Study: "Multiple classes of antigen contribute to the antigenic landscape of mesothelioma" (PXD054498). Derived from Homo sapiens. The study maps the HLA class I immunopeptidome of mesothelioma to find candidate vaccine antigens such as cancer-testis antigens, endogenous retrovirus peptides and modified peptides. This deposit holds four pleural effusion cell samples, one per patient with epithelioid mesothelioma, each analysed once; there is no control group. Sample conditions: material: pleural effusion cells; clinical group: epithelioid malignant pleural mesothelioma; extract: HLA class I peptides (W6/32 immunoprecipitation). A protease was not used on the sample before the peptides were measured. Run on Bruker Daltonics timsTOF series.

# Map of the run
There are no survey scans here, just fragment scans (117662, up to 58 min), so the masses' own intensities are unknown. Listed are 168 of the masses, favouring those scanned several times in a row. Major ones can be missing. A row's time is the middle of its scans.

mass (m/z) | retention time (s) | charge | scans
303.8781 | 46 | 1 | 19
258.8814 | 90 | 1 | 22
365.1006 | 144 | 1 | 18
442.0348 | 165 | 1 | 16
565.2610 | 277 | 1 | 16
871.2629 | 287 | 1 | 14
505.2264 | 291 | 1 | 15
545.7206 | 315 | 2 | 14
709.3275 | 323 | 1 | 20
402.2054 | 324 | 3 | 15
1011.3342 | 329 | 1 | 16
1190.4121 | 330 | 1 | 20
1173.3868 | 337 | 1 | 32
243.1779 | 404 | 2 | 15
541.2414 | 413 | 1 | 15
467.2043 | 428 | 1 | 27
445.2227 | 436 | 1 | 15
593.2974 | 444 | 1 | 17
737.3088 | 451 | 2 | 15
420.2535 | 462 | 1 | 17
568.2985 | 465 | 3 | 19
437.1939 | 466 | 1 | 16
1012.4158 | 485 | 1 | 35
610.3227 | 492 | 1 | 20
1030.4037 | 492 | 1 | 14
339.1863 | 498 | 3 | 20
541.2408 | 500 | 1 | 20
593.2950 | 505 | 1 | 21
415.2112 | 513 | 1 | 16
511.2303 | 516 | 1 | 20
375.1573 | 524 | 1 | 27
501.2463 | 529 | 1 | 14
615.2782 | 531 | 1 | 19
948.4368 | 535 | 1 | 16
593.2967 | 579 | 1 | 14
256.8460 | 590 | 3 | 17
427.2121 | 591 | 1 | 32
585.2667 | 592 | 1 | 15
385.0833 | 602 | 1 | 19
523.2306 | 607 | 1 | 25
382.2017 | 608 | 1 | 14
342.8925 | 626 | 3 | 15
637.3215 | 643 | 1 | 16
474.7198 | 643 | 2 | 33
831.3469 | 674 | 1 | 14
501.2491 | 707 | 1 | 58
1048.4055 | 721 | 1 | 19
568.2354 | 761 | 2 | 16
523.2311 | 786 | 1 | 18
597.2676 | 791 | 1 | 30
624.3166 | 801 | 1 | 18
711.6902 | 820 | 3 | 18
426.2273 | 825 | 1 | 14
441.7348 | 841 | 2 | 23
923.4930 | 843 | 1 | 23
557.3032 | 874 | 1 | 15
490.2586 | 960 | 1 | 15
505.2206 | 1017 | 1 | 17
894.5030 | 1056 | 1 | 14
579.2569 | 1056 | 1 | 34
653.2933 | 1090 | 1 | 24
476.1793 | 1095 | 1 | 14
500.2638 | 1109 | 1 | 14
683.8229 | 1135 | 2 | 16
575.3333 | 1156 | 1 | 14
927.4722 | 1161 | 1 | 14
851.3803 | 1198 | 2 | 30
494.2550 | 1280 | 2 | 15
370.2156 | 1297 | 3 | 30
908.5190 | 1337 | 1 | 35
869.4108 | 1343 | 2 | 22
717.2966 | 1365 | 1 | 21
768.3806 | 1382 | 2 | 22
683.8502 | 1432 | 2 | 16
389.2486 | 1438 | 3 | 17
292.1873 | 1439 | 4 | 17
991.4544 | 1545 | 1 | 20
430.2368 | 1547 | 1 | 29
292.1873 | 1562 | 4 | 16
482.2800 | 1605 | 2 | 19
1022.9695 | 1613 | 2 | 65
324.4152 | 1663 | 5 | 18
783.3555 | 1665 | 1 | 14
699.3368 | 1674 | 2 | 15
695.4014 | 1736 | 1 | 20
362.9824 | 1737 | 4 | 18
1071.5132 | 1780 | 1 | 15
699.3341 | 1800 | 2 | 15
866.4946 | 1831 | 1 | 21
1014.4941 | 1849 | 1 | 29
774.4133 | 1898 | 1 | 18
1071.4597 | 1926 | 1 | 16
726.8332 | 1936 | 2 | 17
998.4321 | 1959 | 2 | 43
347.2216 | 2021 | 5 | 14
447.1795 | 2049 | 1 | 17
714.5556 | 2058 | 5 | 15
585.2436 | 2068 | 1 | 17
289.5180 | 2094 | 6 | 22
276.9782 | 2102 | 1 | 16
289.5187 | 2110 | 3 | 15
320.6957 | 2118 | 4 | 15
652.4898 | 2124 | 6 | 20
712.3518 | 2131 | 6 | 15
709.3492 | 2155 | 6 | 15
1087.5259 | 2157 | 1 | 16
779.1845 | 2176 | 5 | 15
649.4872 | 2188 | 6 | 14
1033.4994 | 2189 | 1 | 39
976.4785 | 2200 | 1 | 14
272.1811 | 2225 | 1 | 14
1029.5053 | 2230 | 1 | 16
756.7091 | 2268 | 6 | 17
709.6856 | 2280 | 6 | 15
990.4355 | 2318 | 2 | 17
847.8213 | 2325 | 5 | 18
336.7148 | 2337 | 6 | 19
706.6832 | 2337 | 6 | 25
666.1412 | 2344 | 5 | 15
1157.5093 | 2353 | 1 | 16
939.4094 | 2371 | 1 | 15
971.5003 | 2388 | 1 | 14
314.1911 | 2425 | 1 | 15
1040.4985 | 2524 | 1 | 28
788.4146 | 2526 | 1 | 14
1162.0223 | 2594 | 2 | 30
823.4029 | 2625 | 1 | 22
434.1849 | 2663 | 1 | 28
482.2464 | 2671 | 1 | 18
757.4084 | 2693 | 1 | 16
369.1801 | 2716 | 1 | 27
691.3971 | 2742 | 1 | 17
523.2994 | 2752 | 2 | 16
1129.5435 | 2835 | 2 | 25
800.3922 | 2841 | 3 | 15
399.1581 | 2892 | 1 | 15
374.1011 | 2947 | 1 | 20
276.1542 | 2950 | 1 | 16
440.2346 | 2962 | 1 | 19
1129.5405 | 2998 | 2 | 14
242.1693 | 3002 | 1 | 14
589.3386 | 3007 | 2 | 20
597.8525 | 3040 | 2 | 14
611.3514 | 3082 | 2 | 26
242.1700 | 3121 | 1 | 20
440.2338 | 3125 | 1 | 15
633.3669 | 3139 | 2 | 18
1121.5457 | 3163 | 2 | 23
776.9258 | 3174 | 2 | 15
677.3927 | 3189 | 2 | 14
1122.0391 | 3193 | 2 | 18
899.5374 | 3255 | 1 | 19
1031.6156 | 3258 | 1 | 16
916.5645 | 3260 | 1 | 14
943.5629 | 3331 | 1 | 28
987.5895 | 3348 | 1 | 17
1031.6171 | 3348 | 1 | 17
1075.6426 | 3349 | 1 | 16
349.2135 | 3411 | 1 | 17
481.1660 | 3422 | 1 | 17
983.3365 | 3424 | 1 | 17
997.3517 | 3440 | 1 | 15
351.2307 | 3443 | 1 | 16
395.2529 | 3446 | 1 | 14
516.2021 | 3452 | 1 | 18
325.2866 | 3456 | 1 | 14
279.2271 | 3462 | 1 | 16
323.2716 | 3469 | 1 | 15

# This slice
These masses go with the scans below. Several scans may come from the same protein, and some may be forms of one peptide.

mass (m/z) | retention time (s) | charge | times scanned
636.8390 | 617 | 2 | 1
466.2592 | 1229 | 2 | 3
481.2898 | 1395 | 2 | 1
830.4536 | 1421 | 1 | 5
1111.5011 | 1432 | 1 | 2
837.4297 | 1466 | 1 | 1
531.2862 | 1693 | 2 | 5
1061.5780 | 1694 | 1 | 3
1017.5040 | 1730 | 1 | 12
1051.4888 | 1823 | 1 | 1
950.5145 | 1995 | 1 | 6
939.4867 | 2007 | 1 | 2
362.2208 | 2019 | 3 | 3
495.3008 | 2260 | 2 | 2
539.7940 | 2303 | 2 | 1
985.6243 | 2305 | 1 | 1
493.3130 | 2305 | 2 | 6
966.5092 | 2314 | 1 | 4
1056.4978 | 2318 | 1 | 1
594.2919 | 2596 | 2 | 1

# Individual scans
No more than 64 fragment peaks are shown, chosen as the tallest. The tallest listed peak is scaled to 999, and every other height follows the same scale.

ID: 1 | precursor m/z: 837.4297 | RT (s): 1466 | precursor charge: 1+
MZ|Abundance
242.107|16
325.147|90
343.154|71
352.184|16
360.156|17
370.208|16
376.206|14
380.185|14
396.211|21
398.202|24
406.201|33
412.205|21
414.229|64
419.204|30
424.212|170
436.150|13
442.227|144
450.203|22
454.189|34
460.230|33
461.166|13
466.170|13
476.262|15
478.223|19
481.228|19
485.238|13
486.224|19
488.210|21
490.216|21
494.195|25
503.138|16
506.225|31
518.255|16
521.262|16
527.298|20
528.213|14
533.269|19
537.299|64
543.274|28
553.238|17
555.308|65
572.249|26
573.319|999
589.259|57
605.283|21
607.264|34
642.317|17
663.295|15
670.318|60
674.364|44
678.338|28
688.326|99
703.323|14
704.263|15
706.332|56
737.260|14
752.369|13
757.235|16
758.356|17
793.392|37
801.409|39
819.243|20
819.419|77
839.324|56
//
Proposed sequence: YTPGSTVL 99%
What each peak is: 242.107 [internal PGS] | 343.154 [internal TPGS] | 442.227 [internal PGSTV] | 476.262 [y5] | 478.223 [a5] | 488.210 [b5-H2O] | 506.225 [b5] | 555.308 [y6-H2O] | 573.319 [y6] | 589.259 [b6-H2O] | 607.264 [b6] | 674.364 [y7] | 678.338 [a7] | 688.326 [b7-H2O] | 706.332 [b7] | 819.419 [prec-H2O]

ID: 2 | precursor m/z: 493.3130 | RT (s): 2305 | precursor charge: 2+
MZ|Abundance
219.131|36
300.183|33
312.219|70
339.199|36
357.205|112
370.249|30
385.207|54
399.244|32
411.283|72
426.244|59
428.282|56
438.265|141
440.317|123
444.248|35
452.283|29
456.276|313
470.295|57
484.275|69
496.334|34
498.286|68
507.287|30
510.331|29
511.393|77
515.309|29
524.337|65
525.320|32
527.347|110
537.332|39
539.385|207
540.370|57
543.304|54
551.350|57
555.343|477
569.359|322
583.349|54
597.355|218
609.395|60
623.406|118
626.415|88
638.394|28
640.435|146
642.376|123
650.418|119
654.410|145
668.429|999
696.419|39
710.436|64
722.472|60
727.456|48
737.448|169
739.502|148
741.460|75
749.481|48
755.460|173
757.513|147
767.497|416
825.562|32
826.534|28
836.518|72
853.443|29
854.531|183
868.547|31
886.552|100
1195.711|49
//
Proposed sequence: VEKVVLVSL 99%
What each peak is: 219.131 [y2] | 300.183 [y3-H2O] | 339.199 [b3-H2O] | 357.205 [b3] | 370.249 [y7-H2O++] | 428.282 [a4] | 438.265 [b4-H2O] | 440.317 [internal KVVL] | 456.276 [b4] | 527.347 [a5] | 537.332 [b5-H2O] | 555.343 [b5] | 640.435 [a6] | 650.418 [b6-H2O] | 668.429 [b6] | 739.502 [y7-H2O] | 749.481 [b7-H2O] | 757.513 [y7] | 767.497 [b7] | 826.534 [a8] | 836.518 [b8-H2O] | 854.531 [b8] | 868.547 [y8-H2O] | 886.552 [y8]

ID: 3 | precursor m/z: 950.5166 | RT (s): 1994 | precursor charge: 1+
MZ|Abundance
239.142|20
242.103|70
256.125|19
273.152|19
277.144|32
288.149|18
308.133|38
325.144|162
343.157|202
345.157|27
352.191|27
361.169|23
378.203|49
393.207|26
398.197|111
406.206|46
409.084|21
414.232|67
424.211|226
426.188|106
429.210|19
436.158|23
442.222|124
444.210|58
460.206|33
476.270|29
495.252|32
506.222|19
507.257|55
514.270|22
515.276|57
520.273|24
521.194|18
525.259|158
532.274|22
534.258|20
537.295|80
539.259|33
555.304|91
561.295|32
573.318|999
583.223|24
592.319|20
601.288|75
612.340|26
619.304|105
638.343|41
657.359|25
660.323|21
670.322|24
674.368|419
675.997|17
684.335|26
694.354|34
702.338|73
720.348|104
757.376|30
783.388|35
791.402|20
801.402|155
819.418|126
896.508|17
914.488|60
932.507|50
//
Compared with scan 1, the neutral mass is about 113.09 Da heavier. Recurring here: that scan's y5, y6 and y7. Moved by the same mass: scan 1's b5 to 619.304 (b6 here), b6 to 720.348 (b7 here), b7 to 819.418 (b8 here).
Proposed sequence: IYTPGSTVL 99%
What each peak is: 256.125 [internal TPG] | 288.149 [internal STV] | 343.157 [internal TPGS] | 378.203 [b3] | 442.222 [internal PGSTV] | 476.270 [y5] | 514.270 [b5-H2O] | 532.274 [b5] | 555.304 [y6-H2O] | 573.318 [y6] | 601.288 [b6-H2O] | 619.304 [b6] | 674.368 [y7] | 702.338 [b7-H2O] | 720.348 [b7] | 801.402 [b8-H2O] | 819.418 [b8] | 932.507 [prec-H2O]

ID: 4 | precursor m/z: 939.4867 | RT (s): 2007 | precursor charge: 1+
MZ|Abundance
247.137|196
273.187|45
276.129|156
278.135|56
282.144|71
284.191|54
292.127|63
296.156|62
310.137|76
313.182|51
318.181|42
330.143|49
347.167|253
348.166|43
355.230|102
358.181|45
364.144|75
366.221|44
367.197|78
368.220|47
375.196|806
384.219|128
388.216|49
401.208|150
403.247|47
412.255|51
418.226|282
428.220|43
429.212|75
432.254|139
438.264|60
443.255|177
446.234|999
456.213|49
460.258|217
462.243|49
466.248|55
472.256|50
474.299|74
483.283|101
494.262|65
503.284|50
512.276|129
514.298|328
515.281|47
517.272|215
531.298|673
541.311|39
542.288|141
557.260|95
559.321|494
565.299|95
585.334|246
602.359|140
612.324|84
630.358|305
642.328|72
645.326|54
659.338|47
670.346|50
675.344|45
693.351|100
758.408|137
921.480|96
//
Proposed sequence: VFQALAQY 99%
What each peak is: 247.137 [b2] | 276.129 [internal FQ] | 292.127 [y2-H2O] | 310.137 [y2] | 313.182 [internal QAL] | 347.167 [internal FQA] | 348.166 [internal FQA isotope] | 375.196 [b3] | 384.219 [internal QALA] | 428.220 [b4-H2O] | 429.212 [b4-NH3] | 446.234 [b4] | 460.258 [internal FQAL] | 494.262 [y4] | 541.311 [b5-H2O] | 542.288 [b5-NH3] | 559.321 [b5] | 565.299 [y5] | 602.359 [a6] | 612.324 [b6-H2O] | 630.358 [b6] | 693.351 [y6] | 758.408 [b7] | 921.480 [prec-H2O]

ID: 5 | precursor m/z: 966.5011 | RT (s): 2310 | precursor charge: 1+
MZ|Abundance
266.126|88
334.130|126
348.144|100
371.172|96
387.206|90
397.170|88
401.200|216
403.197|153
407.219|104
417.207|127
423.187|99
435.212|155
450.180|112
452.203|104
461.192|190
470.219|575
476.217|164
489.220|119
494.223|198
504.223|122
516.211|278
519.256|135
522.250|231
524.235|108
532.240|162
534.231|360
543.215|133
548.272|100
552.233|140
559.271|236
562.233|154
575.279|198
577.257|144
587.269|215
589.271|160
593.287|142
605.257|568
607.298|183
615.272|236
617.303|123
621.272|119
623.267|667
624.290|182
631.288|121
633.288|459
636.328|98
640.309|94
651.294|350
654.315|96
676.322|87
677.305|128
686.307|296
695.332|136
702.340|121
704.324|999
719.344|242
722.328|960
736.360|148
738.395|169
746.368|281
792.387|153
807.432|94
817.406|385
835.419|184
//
Proposed sequence: VEATSYALL 95%
What each peak is: 401.200 [b4] | 423.187 [internal ATSY] | 470.219 [b5-H2O] | 633.288 [b6-H2O] | 651.294 [b6] | 704.324 [b7-H2O] | 722.328 [b7] | 738.395 [y7] | 817.406 [b8-H2O] | 835.419 [b8]

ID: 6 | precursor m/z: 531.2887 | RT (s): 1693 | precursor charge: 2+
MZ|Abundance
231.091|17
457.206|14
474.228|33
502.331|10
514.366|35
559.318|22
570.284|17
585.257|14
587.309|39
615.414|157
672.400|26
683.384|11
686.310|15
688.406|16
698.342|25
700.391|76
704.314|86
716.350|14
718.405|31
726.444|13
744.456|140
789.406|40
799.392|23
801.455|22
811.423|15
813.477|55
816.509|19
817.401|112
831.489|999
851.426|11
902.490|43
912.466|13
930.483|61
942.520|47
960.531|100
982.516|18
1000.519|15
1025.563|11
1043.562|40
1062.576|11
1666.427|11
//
Proposed sequence: TESETRILL 99%
What each peak is: 474.228 [internal SETR] | 514.366 [y4] | 615.414 [y5] | 686.310 [b6-H2O] | 704.314 [b6] | 726.444 [y6-H2O] | 744.456 [y6] | 789.406 [a7] | 799.392 [b7-H2O] | 813.477 [y7-H2O] | 817.401 [b7] | 831.489 [y7] | 902.490 [a8] | 912.466 [b8-H2O] | 930.483 [b8] | 942.520 [y8-H2O] | 960.531 [y8]

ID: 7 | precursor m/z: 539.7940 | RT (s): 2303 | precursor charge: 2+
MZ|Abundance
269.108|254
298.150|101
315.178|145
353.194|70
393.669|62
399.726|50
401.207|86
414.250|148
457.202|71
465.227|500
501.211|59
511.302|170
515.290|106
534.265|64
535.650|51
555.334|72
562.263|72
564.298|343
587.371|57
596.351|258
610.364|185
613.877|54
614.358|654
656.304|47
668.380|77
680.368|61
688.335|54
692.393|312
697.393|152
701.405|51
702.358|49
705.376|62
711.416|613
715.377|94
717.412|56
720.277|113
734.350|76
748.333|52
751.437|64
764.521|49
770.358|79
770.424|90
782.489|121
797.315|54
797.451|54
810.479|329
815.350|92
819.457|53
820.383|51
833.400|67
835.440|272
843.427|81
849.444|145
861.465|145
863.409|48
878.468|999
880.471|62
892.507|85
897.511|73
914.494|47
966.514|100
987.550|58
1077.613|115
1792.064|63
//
Proposed sequence: SIWKVPVSY 99%
What each peak is: 269.108 [y2] | 315.178 [internal WK] | 414.250 [internal WKV] | 465.227 [y4] | 511.302 [internal WKVP] | 515.290 [b4] | 564.298 [y5] | 596.351 [b5-H2O] | 614.358 [b5] | 692.393 [y6] | 711.416 [b6] | 782.489 [a7] | 810.479 [b7] | 878.468 [y7] | 880.471 [b8-NH3] | 897.511 [b8]

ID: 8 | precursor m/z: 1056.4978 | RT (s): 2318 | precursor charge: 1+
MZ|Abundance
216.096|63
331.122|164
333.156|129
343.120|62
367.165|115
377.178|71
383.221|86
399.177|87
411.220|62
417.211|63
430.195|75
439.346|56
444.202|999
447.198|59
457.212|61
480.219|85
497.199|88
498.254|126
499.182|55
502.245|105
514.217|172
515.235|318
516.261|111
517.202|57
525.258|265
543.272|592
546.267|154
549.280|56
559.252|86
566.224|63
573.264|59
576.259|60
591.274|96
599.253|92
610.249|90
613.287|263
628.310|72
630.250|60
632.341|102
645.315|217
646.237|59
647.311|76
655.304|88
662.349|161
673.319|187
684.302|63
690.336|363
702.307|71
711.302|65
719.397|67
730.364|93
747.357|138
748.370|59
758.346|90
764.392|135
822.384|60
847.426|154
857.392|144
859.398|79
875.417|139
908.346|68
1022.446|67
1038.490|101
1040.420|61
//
Proposed sequence: NTDLVFGQY 99%
What each peak is: 216.096 [b2] | 331.122 [b3] | 333.156 [internal FGQ] | 367.165 [y3] | 444.202 [b4] | 497.199 [y4-NH3] | 514.217 [y4] | 525.258 [b5-H2O] | 543.272 [b5] | 613.287 [y5] | 662.349 [a6] | 673.319 [b6-NH3] | 690.336 [b6] | 747.357 [b7] | 748.370 [b7 isotope] | 847.426 [a8] | 857.392 [b8-H2O] | 875.417 [b8] | 1038.490 [prec-H2O]

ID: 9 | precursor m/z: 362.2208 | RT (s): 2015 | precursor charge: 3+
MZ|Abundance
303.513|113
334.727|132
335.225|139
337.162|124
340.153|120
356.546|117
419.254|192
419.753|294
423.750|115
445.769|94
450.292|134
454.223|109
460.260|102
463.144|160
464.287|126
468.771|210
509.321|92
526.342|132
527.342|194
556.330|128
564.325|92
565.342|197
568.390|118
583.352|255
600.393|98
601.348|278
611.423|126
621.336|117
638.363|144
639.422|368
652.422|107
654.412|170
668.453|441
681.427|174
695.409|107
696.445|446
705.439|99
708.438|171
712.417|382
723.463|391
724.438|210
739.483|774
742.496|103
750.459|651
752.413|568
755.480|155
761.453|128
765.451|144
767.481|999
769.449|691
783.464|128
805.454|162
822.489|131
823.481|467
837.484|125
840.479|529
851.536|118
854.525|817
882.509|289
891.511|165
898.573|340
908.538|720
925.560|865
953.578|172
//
Proposed sequence: WILLGLAWL 90% / LPITGTSVALL 5%
Another sequence also explains some of the peaks.
What each peak is, assuming the first: 356.546 [prec-NH3+++] | 526.342 [b4] | 565.342 [b5-H2O] | 583.352 [b5] | 668.453 [a6] | 696.445 [b6] | 739.483 [a7] | 767.481 [b7] | 898.573 [y8] | 925.560 [a8] | 953.578 [b8]

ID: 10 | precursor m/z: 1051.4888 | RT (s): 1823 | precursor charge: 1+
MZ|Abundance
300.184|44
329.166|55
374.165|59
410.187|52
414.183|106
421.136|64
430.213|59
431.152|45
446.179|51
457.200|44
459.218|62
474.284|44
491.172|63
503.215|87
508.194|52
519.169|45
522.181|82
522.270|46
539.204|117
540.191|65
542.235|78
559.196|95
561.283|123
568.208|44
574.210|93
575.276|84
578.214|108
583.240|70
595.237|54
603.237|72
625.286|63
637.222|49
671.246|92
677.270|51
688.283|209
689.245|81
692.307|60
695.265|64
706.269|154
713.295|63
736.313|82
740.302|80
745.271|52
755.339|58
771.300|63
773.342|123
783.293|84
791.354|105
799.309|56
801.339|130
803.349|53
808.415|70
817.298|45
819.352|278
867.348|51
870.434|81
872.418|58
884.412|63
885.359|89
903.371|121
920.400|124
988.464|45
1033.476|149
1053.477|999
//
Proposed sequence: MEETSQLTL 99%
What each peak is: 474.284 [y4] | 491.172 [b4] | 578.214 [b5] | 689.245 [b6-NH3] | 706.269 [b6] | 791.354 [a7] | 801.339 [b7-H2O] | 819.352 [b7] | 903.371 [b8-NH3] | 920.400 [b8] | 1033.476 [prec-H2O]

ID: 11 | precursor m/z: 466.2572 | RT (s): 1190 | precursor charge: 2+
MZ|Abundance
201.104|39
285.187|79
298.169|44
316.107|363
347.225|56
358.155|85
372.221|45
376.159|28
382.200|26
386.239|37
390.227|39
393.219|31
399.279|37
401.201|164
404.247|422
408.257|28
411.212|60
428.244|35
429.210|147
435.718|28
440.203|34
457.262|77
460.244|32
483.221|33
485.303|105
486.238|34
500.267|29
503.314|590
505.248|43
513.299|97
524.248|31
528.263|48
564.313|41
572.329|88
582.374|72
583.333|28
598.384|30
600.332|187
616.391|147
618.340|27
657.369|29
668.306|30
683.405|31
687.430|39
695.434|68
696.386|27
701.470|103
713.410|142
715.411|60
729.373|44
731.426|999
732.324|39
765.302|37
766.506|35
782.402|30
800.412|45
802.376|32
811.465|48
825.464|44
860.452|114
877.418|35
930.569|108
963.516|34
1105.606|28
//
Proposed sequence: AEDLVGKSL 99%
What each peak is: 285.187 [internal VGK] | 316.107 [b3] | 347.225 [y3] | 358.155 [internal EDL] | 372.221 [internal VGKS] | 386.239 [y4-H2O] | 404.247 [y4] | 457.262 [prec-H2O++] | 485.303 [y5-H2O] | 500.267 [a5] | 503.314 [y5] | 528.263 [b5] | 598.384 [y6-H2O] | 616.391 [y6] | 713.410 [y7-H2O] | 731.426 [y7] | 782.402 [b8-H2O] | 800.412 [b8] | 860.452 [y8]

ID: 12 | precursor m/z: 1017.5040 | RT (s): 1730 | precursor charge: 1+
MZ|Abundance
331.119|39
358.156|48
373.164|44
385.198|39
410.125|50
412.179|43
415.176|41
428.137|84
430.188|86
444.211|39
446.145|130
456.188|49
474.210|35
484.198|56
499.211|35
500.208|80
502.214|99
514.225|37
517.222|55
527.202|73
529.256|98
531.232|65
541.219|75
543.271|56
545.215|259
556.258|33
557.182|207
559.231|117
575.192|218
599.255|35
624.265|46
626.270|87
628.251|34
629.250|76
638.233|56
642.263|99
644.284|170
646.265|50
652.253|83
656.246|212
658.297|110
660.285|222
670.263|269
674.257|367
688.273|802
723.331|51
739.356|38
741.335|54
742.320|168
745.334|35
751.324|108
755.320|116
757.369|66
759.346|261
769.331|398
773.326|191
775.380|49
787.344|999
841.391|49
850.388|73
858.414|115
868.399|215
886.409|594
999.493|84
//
Proposed sequence: IEDGSGEVVL 99%
What each peak is: 331.119 [internal GSGE] | 358.156 [b3] | 373.164 [internal SGEV] | 415.176 [b4] | 474.210 [a5] | 484.198 [b5-H2O] | 502.214 [b5] | 531.232 [a6] | 541.219 [b6-H2O] | 559.231 [b6] | 660.285 [a7] | 670.263 [b7-H2O] | 688.273 [b7] | 757.369 [y8-H2O] | 759.346 [a8] | 769.331 [b8-H2O] | 775.380 [y8] | 787.344 [b8] | 858.414 [a9] | 868.399 [b9-H2O] | 886.409 [b9] | 999.493 [prec-H2O]

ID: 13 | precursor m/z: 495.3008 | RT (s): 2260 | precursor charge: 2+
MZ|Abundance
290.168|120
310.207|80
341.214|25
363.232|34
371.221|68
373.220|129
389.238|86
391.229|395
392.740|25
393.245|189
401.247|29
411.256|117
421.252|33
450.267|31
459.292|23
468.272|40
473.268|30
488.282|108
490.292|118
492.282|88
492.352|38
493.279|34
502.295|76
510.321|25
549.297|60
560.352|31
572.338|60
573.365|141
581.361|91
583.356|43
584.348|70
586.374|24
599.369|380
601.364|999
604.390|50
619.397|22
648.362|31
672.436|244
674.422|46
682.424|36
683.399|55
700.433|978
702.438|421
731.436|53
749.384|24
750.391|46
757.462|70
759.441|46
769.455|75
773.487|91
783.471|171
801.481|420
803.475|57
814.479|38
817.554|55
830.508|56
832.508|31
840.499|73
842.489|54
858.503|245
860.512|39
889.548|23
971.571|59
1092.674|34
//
Proposed sequence: KYVPLVTGL 99%
What each peak is: 290.168 [y3] | 310.207 [internal VPL] | 363.232 [a3] | 371.221 [y4-H2O] | 373.220 [b3-H2O] | 389.238 [y4] | 391.229 [b3] | 401.247 [b7++] | 411.256 [internal PLVT] | 468.272 [internal PLVTG] | 473.268 [internal YVPL] | 488.282 [b4] | 573.365 [a5] | 581.361 [y6-H2O] | 583.356 [b5-H2O] | 584.348 [b5-NH3] | 599.369 [y6] | 601.364 [b5] | 672.436 [a6] | 682.424 [b6-H2O] | 683.399 [b6-NH3] | 700.433 [b6] | 773.487 [a7] | 783.471 [b7-H2O] | 801.481 [b7] | 830.508 [a8] | 840.499 [b8-H2O] | 858.503 [b8]

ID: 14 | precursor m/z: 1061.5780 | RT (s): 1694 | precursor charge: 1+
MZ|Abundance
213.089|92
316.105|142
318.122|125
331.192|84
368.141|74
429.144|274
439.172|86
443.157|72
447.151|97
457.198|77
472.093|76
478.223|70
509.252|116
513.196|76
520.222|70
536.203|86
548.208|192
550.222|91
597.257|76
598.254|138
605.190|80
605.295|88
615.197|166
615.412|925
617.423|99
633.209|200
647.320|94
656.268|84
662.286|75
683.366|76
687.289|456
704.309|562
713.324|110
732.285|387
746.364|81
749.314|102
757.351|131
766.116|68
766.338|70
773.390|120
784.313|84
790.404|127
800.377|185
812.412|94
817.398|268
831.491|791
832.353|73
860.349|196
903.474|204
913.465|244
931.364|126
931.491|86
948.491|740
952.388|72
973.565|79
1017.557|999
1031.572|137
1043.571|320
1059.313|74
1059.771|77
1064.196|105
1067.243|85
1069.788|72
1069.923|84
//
Same neutral mass as scan 6, at another charge and at about the same time. The peaks in common include that scan's b6, b7, y5 and y7.
Proposed sequence: TESETRILL 99%
What each peak is: 318.122 [b3] | 429.144 [b4-H2O] | 447.151 [b4] | 520.222 [a5] | 548.208 [b5] | 615.412 [y5] | 687.289 [b6-NH3] | 704.309 [b6] | 800.377 [b7-NH3] | 817.398 [b7] | 831.491 [y7] | 913.465 [b8-NH3] | 1043.571 [prec-H2O]

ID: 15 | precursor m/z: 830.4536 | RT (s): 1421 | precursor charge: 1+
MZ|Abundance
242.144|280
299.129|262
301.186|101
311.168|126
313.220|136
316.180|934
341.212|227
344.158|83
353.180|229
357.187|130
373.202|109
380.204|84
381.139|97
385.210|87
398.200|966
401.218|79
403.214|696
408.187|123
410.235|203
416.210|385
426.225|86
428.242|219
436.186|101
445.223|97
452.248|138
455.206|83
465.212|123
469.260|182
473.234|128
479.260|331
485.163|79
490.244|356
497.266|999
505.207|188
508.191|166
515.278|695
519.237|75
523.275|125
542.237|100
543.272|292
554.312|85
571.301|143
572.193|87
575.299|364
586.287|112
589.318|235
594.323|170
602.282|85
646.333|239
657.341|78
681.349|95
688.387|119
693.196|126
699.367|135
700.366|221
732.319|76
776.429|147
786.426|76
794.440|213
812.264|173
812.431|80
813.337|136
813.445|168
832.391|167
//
Proposed sequence: AAVVSSPSL 99%
What each peak is: 242.144 [b3] | 313.220 [a4] | 316.180 [y3] | 341.212 [b4] | 373.202 [internal VVSS] | 385.210 [y4-H2O] | 403.214 [y4] | 410.235 [b5-H2O] | 428.242 [b5] | 490.244 [y5] | 497.266 [b6-H2O] | 515.278 [b6] | 571.301 [y6-H2O] | 589.318 [y6] | 594.323 [b7-H2O] | 681.349 [b8-H2O] | 688.387 [y7] | 699.367 [b8] | 812.431 [prec-H2O] | 813.445 [prec-NH3]

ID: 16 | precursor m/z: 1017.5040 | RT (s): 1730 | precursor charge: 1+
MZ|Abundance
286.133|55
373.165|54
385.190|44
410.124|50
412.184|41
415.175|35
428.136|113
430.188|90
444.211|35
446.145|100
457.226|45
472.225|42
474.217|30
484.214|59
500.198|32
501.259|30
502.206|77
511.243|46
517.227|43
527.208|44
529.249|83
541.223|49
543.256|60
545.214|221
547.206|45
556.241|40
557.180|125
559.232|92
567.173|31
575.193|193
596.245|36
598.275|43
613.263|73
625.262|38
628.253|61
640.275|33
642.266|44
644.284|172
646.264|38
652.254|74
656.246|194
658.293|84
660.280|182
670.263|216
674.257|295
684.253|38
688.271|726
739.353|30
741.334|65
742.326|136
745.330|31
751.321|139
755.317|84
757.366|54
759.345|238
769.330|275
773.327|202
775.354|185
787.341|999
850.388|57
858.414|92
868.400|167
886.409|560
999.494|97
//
The same precursor as scan 12 and at about the same time. Recurring here: that scan's b4, b5, b6, b7, b8 and b9.
Proposed sequence: IEDGSGEVVL 99%
What each peak is: 286.133 [internal GEV] | 373.165 [internal SGEV] | 415.175 [b4] | 474.217 [a5] | 502.206 [b5] | 541.223 [b6-H2O] | 559.232 [b6] | 660.280 [a7] | 670.263 [b7-H2O] | 688.271 [b7] | 757.366 [y8-H2O] | 759.345 [a8] | 769.330 [b8-H2O] | 787.341 [b8] | 858.414 [a9] | 868.400 [b9-H2O] | 886.409 [b9] | 999.494 [prec-H2O]

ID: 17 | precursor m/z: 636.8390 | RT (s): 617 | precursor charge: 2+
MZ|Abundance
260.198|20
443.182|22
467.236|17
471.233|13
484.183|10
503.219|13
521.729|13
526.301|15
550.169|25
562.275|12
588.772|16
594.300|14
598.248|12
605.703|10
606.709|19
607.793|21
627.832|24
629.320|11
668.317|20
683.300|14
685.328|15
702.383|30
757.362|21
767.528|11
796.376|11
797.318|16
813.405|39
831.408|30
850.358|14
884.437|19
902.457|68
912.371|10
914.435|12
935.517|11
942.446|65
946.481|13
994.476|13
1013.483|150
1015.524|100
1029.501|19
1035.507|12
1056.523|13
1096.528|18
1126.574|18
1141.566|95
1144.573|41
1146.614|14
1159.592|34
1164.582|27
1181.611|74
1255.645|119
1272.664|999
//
Proposed sequence: KEIAENQEAKL 99%
What each peak is: 260.198 [y2] | 443.182 [internal AENQ] | 562.275 [b10-H2O++] | 627.832 [prec-H2O++] | 668.317 [b6-NH3] | 685.328 [b6] | 702.383 [y6] | 796.376 [b7-NH3] | 813.405 [b7] | 831.408 [y7] | 884.437 [y8-H2O] | 902.457 [y8] | 942.446 [b8] | 1013.483 [b9] | 1015.524 [y9] | 1126.574 [y10-H2O] | 1141.566 [b10] | 1144.573 [y10] | 1272.664 [prec]

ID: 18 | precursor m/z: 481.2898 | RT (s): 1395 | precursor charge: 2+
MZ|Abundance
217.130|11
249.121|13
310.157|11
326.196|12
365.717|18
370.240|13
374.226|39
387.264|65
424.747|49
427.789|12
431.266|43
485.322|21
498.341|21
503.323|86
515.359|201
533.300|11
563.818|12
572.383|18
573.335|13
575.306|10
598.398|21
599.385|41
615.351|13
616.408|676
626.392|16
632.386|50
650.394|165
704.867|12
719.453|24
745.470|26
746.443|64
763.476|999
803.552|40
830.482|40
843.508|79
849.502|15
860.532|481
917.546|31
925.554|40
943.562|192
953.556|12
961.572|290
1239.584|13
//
Proposed sequence: TPFTKVRL 99%
What each peak is: 249.121 [internal FT] | 370.240 [y3-NH3] | 387.264 [y3] | 485.322 [internal TKVR] | 498.341 [y4-NH3] | 515.359 [y4] | 573.335 [internal PFTKV] | 575.306 [b5] | 598.398 [y5-H2O] | 599.385 [y5-NH3] | 616.408 [y5] | 745.470 [y6-H2O] | 746.443 [y6-NH3] | 763.476 [y6] | 830.482 [b7] | 843.508 [y7-NH3] | 860.532 [y7] | 961.572 [prec]

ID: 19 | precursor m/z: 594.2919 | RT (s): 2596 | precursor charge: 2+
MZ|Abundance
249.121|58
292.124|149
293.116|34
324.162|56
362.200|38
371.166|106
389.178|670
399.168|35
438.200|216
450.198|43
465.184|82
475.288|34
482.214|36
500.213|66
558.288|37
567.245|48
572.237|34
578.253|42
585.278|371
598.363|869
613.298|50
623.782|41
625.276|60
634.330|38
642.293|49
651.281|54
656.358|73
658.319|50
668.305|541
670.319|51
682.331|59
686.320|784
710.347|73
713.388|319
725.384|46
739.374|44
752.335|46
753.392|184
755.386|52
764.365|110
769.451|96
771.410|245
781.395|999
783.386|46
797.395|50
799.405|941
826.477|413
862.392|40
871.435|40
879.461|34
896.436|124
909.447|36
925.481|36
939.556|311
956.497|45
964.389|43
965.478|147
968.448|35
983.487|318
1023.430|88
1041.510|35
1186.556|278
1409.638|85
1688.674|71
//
Proposed sequence: SVHNFTLPSW 99%
What each peak is: 249.121 [internal FT] | 292.124 [y2] | 324.162 [b3] | 362.200 [internal FTL] | 371.166 [y3-H2O] | 389.178 [y3] | 399.168 [internal HNF] | 438.200 [b4] | 500.213 [internal HNFT] | 585.278 [b5] | 658.319 [a6] | 668.305 [b6-H2O] | 686.320 [b6] | 771.410 [a7] | 781.395 [b7-H2O] | 799.405 [b7] | 896.436 [b8] | 965.478 [b9-H2O] | 983.487 [b9]

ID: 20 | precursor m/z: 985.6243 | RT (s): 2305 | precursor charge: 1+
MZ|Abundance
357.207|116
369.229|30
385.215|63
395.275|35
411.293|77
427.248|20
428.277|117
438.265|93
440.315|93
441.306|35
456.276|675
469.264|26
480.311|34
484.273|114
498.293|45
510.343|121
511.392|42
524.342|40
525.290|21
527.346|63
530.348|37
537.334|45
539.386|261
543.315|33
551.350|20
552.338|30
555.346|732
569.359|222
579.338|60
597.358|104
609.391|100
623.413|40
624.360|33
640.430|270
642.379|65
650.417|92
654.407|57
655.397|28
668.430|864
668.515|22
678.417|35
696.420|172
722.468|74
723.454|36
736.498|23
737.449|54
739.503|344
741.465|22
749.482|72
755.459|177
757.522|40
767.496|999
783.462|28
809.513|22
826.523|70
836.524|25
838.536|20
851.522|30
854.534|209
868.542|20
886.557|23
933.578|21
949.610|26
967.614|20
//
Same neutral mass as scan 2, at another charge and at about the same time. Shared peaks include scan 2's b3, b4, b5, b6, b7, b8, y7 and y8.
Proposed sequence: VEKVVLVSL 99%
What each peak is: 357.207 [b3] | 411.293 [internal VVLV] | 428.277 [a4] | 438.265 [b4-H2O] | 440.315 [internal KVVL] | 456.276 [b4] | 527.346 [a5] | 530.348 [y5] | 537.334 [b5-H2O] | 555.346 [b5] | 640.430 [a6] | 650.417 [b6-H2O] | 668.430 [b6] | 739.503 [y7-H2O] | 749.482 [b7-H2O] | 757.522 [y7] | 767.496 [b7] | 826.523 [a8] | 836.524 [b8-H2O] | 854.534 [b8] | 868.542 [y8-H2O] | 886.557 [y8] | 967.614 [prec-H2O]

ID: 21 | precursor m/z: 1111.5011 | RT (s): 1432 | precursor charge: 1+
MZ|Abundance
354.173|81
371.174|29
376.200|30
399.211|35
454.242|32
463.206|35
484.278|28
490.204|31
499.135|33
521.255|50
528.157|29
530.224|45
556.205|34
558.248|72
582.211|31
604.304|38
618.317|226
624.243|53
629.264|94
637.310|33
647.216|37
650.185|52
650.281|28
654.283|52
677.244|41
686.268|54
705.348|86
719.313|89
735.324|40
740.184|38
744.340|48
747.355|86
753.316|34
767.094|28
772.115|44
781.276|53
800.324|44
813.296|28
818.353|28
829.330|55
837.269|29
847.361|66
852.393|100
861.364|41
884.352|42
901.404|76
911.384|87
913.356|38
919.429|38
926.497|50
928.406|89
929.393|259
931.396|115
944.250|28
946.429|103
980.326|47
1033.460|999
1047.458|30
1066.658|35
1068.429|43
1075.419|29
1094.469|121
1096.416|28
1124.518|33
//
Proposed sequence: YENSPQQVF 99%
What each peak is: 354.173 [internal PQQ] | 521.255 [y4] | 618.317 [y5] | 705.348 [y6] | 719.313 [b6] | 829.330 [b7-H2O] | 847.361 [b7] | 928.406 [b8-H2O] | 929.393 [b8-NH3] | 931.396 [y8-NH3] | 946.429 [b8] | 1094.469 [prec-NH3]

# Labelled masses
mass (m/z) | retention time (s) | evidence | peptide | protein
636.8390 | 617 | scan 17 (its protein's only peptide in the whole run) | KEIAENQEAKL | TP53BP2 (rests on one peptide)
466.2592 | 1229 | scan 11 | AEDLVGKSL | C3
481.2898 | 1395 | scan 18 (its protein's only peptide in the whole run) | TPFTKVRL | MSR1 (rests on one peptide)
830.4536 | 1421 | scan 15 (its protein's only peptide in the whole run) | AAVVSSPSL | TRUB1 (rests on one peptide)
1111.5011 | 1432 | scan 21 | YENSPQQVF | C3
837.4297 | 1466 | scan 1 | YTPGSTVL | C3
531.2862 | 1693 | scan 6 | TESETRILL | C3
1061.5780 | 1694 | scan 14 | TESETRILL | C3
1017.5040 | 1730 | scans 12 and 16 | IEDGSGEVVL | C3
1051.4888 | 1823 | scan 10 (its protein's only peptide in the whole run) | MEETSQLTL | FHDC1 (rests on one peptide)
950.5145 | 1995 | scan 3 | IYTPGSTVL | C3
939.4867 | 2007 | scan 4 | VFQALAQY | C3
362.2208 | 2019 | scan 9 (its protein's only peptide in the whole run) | WILLGLAWL | KCNK16 (rests on one peptide)
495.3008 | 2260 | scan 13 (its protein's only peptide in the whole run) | KYVPLVTGL | FBXO38 (rests on one peptide)
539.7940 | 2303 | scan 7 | SIWKVPVSY | SLC35E1
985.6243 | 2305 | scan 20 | VEKVVLVSL | C3
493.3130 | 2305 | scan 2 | VEKVVLVSL | C3
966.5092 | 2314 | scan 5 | VEATSYALL | C3
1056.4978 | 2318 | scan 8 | NTDLVFGQY | BCKDHA
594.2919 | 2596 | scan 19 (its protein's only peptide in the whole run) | SVHNFTLPSW | ACP3 (rests on one peptide)

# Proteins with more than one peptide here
- Scans 1, 2, 3, 4, 5, 6, 11, 12, 14, 16, 20 and 21: 9 peptides of Complement C3 (C3, P01024). These scans cover residues 117-125, 138-146, 210-218, 293-302, 316-324, 974-982, 1230-1238 and 1275-1282 of its 1663 residues.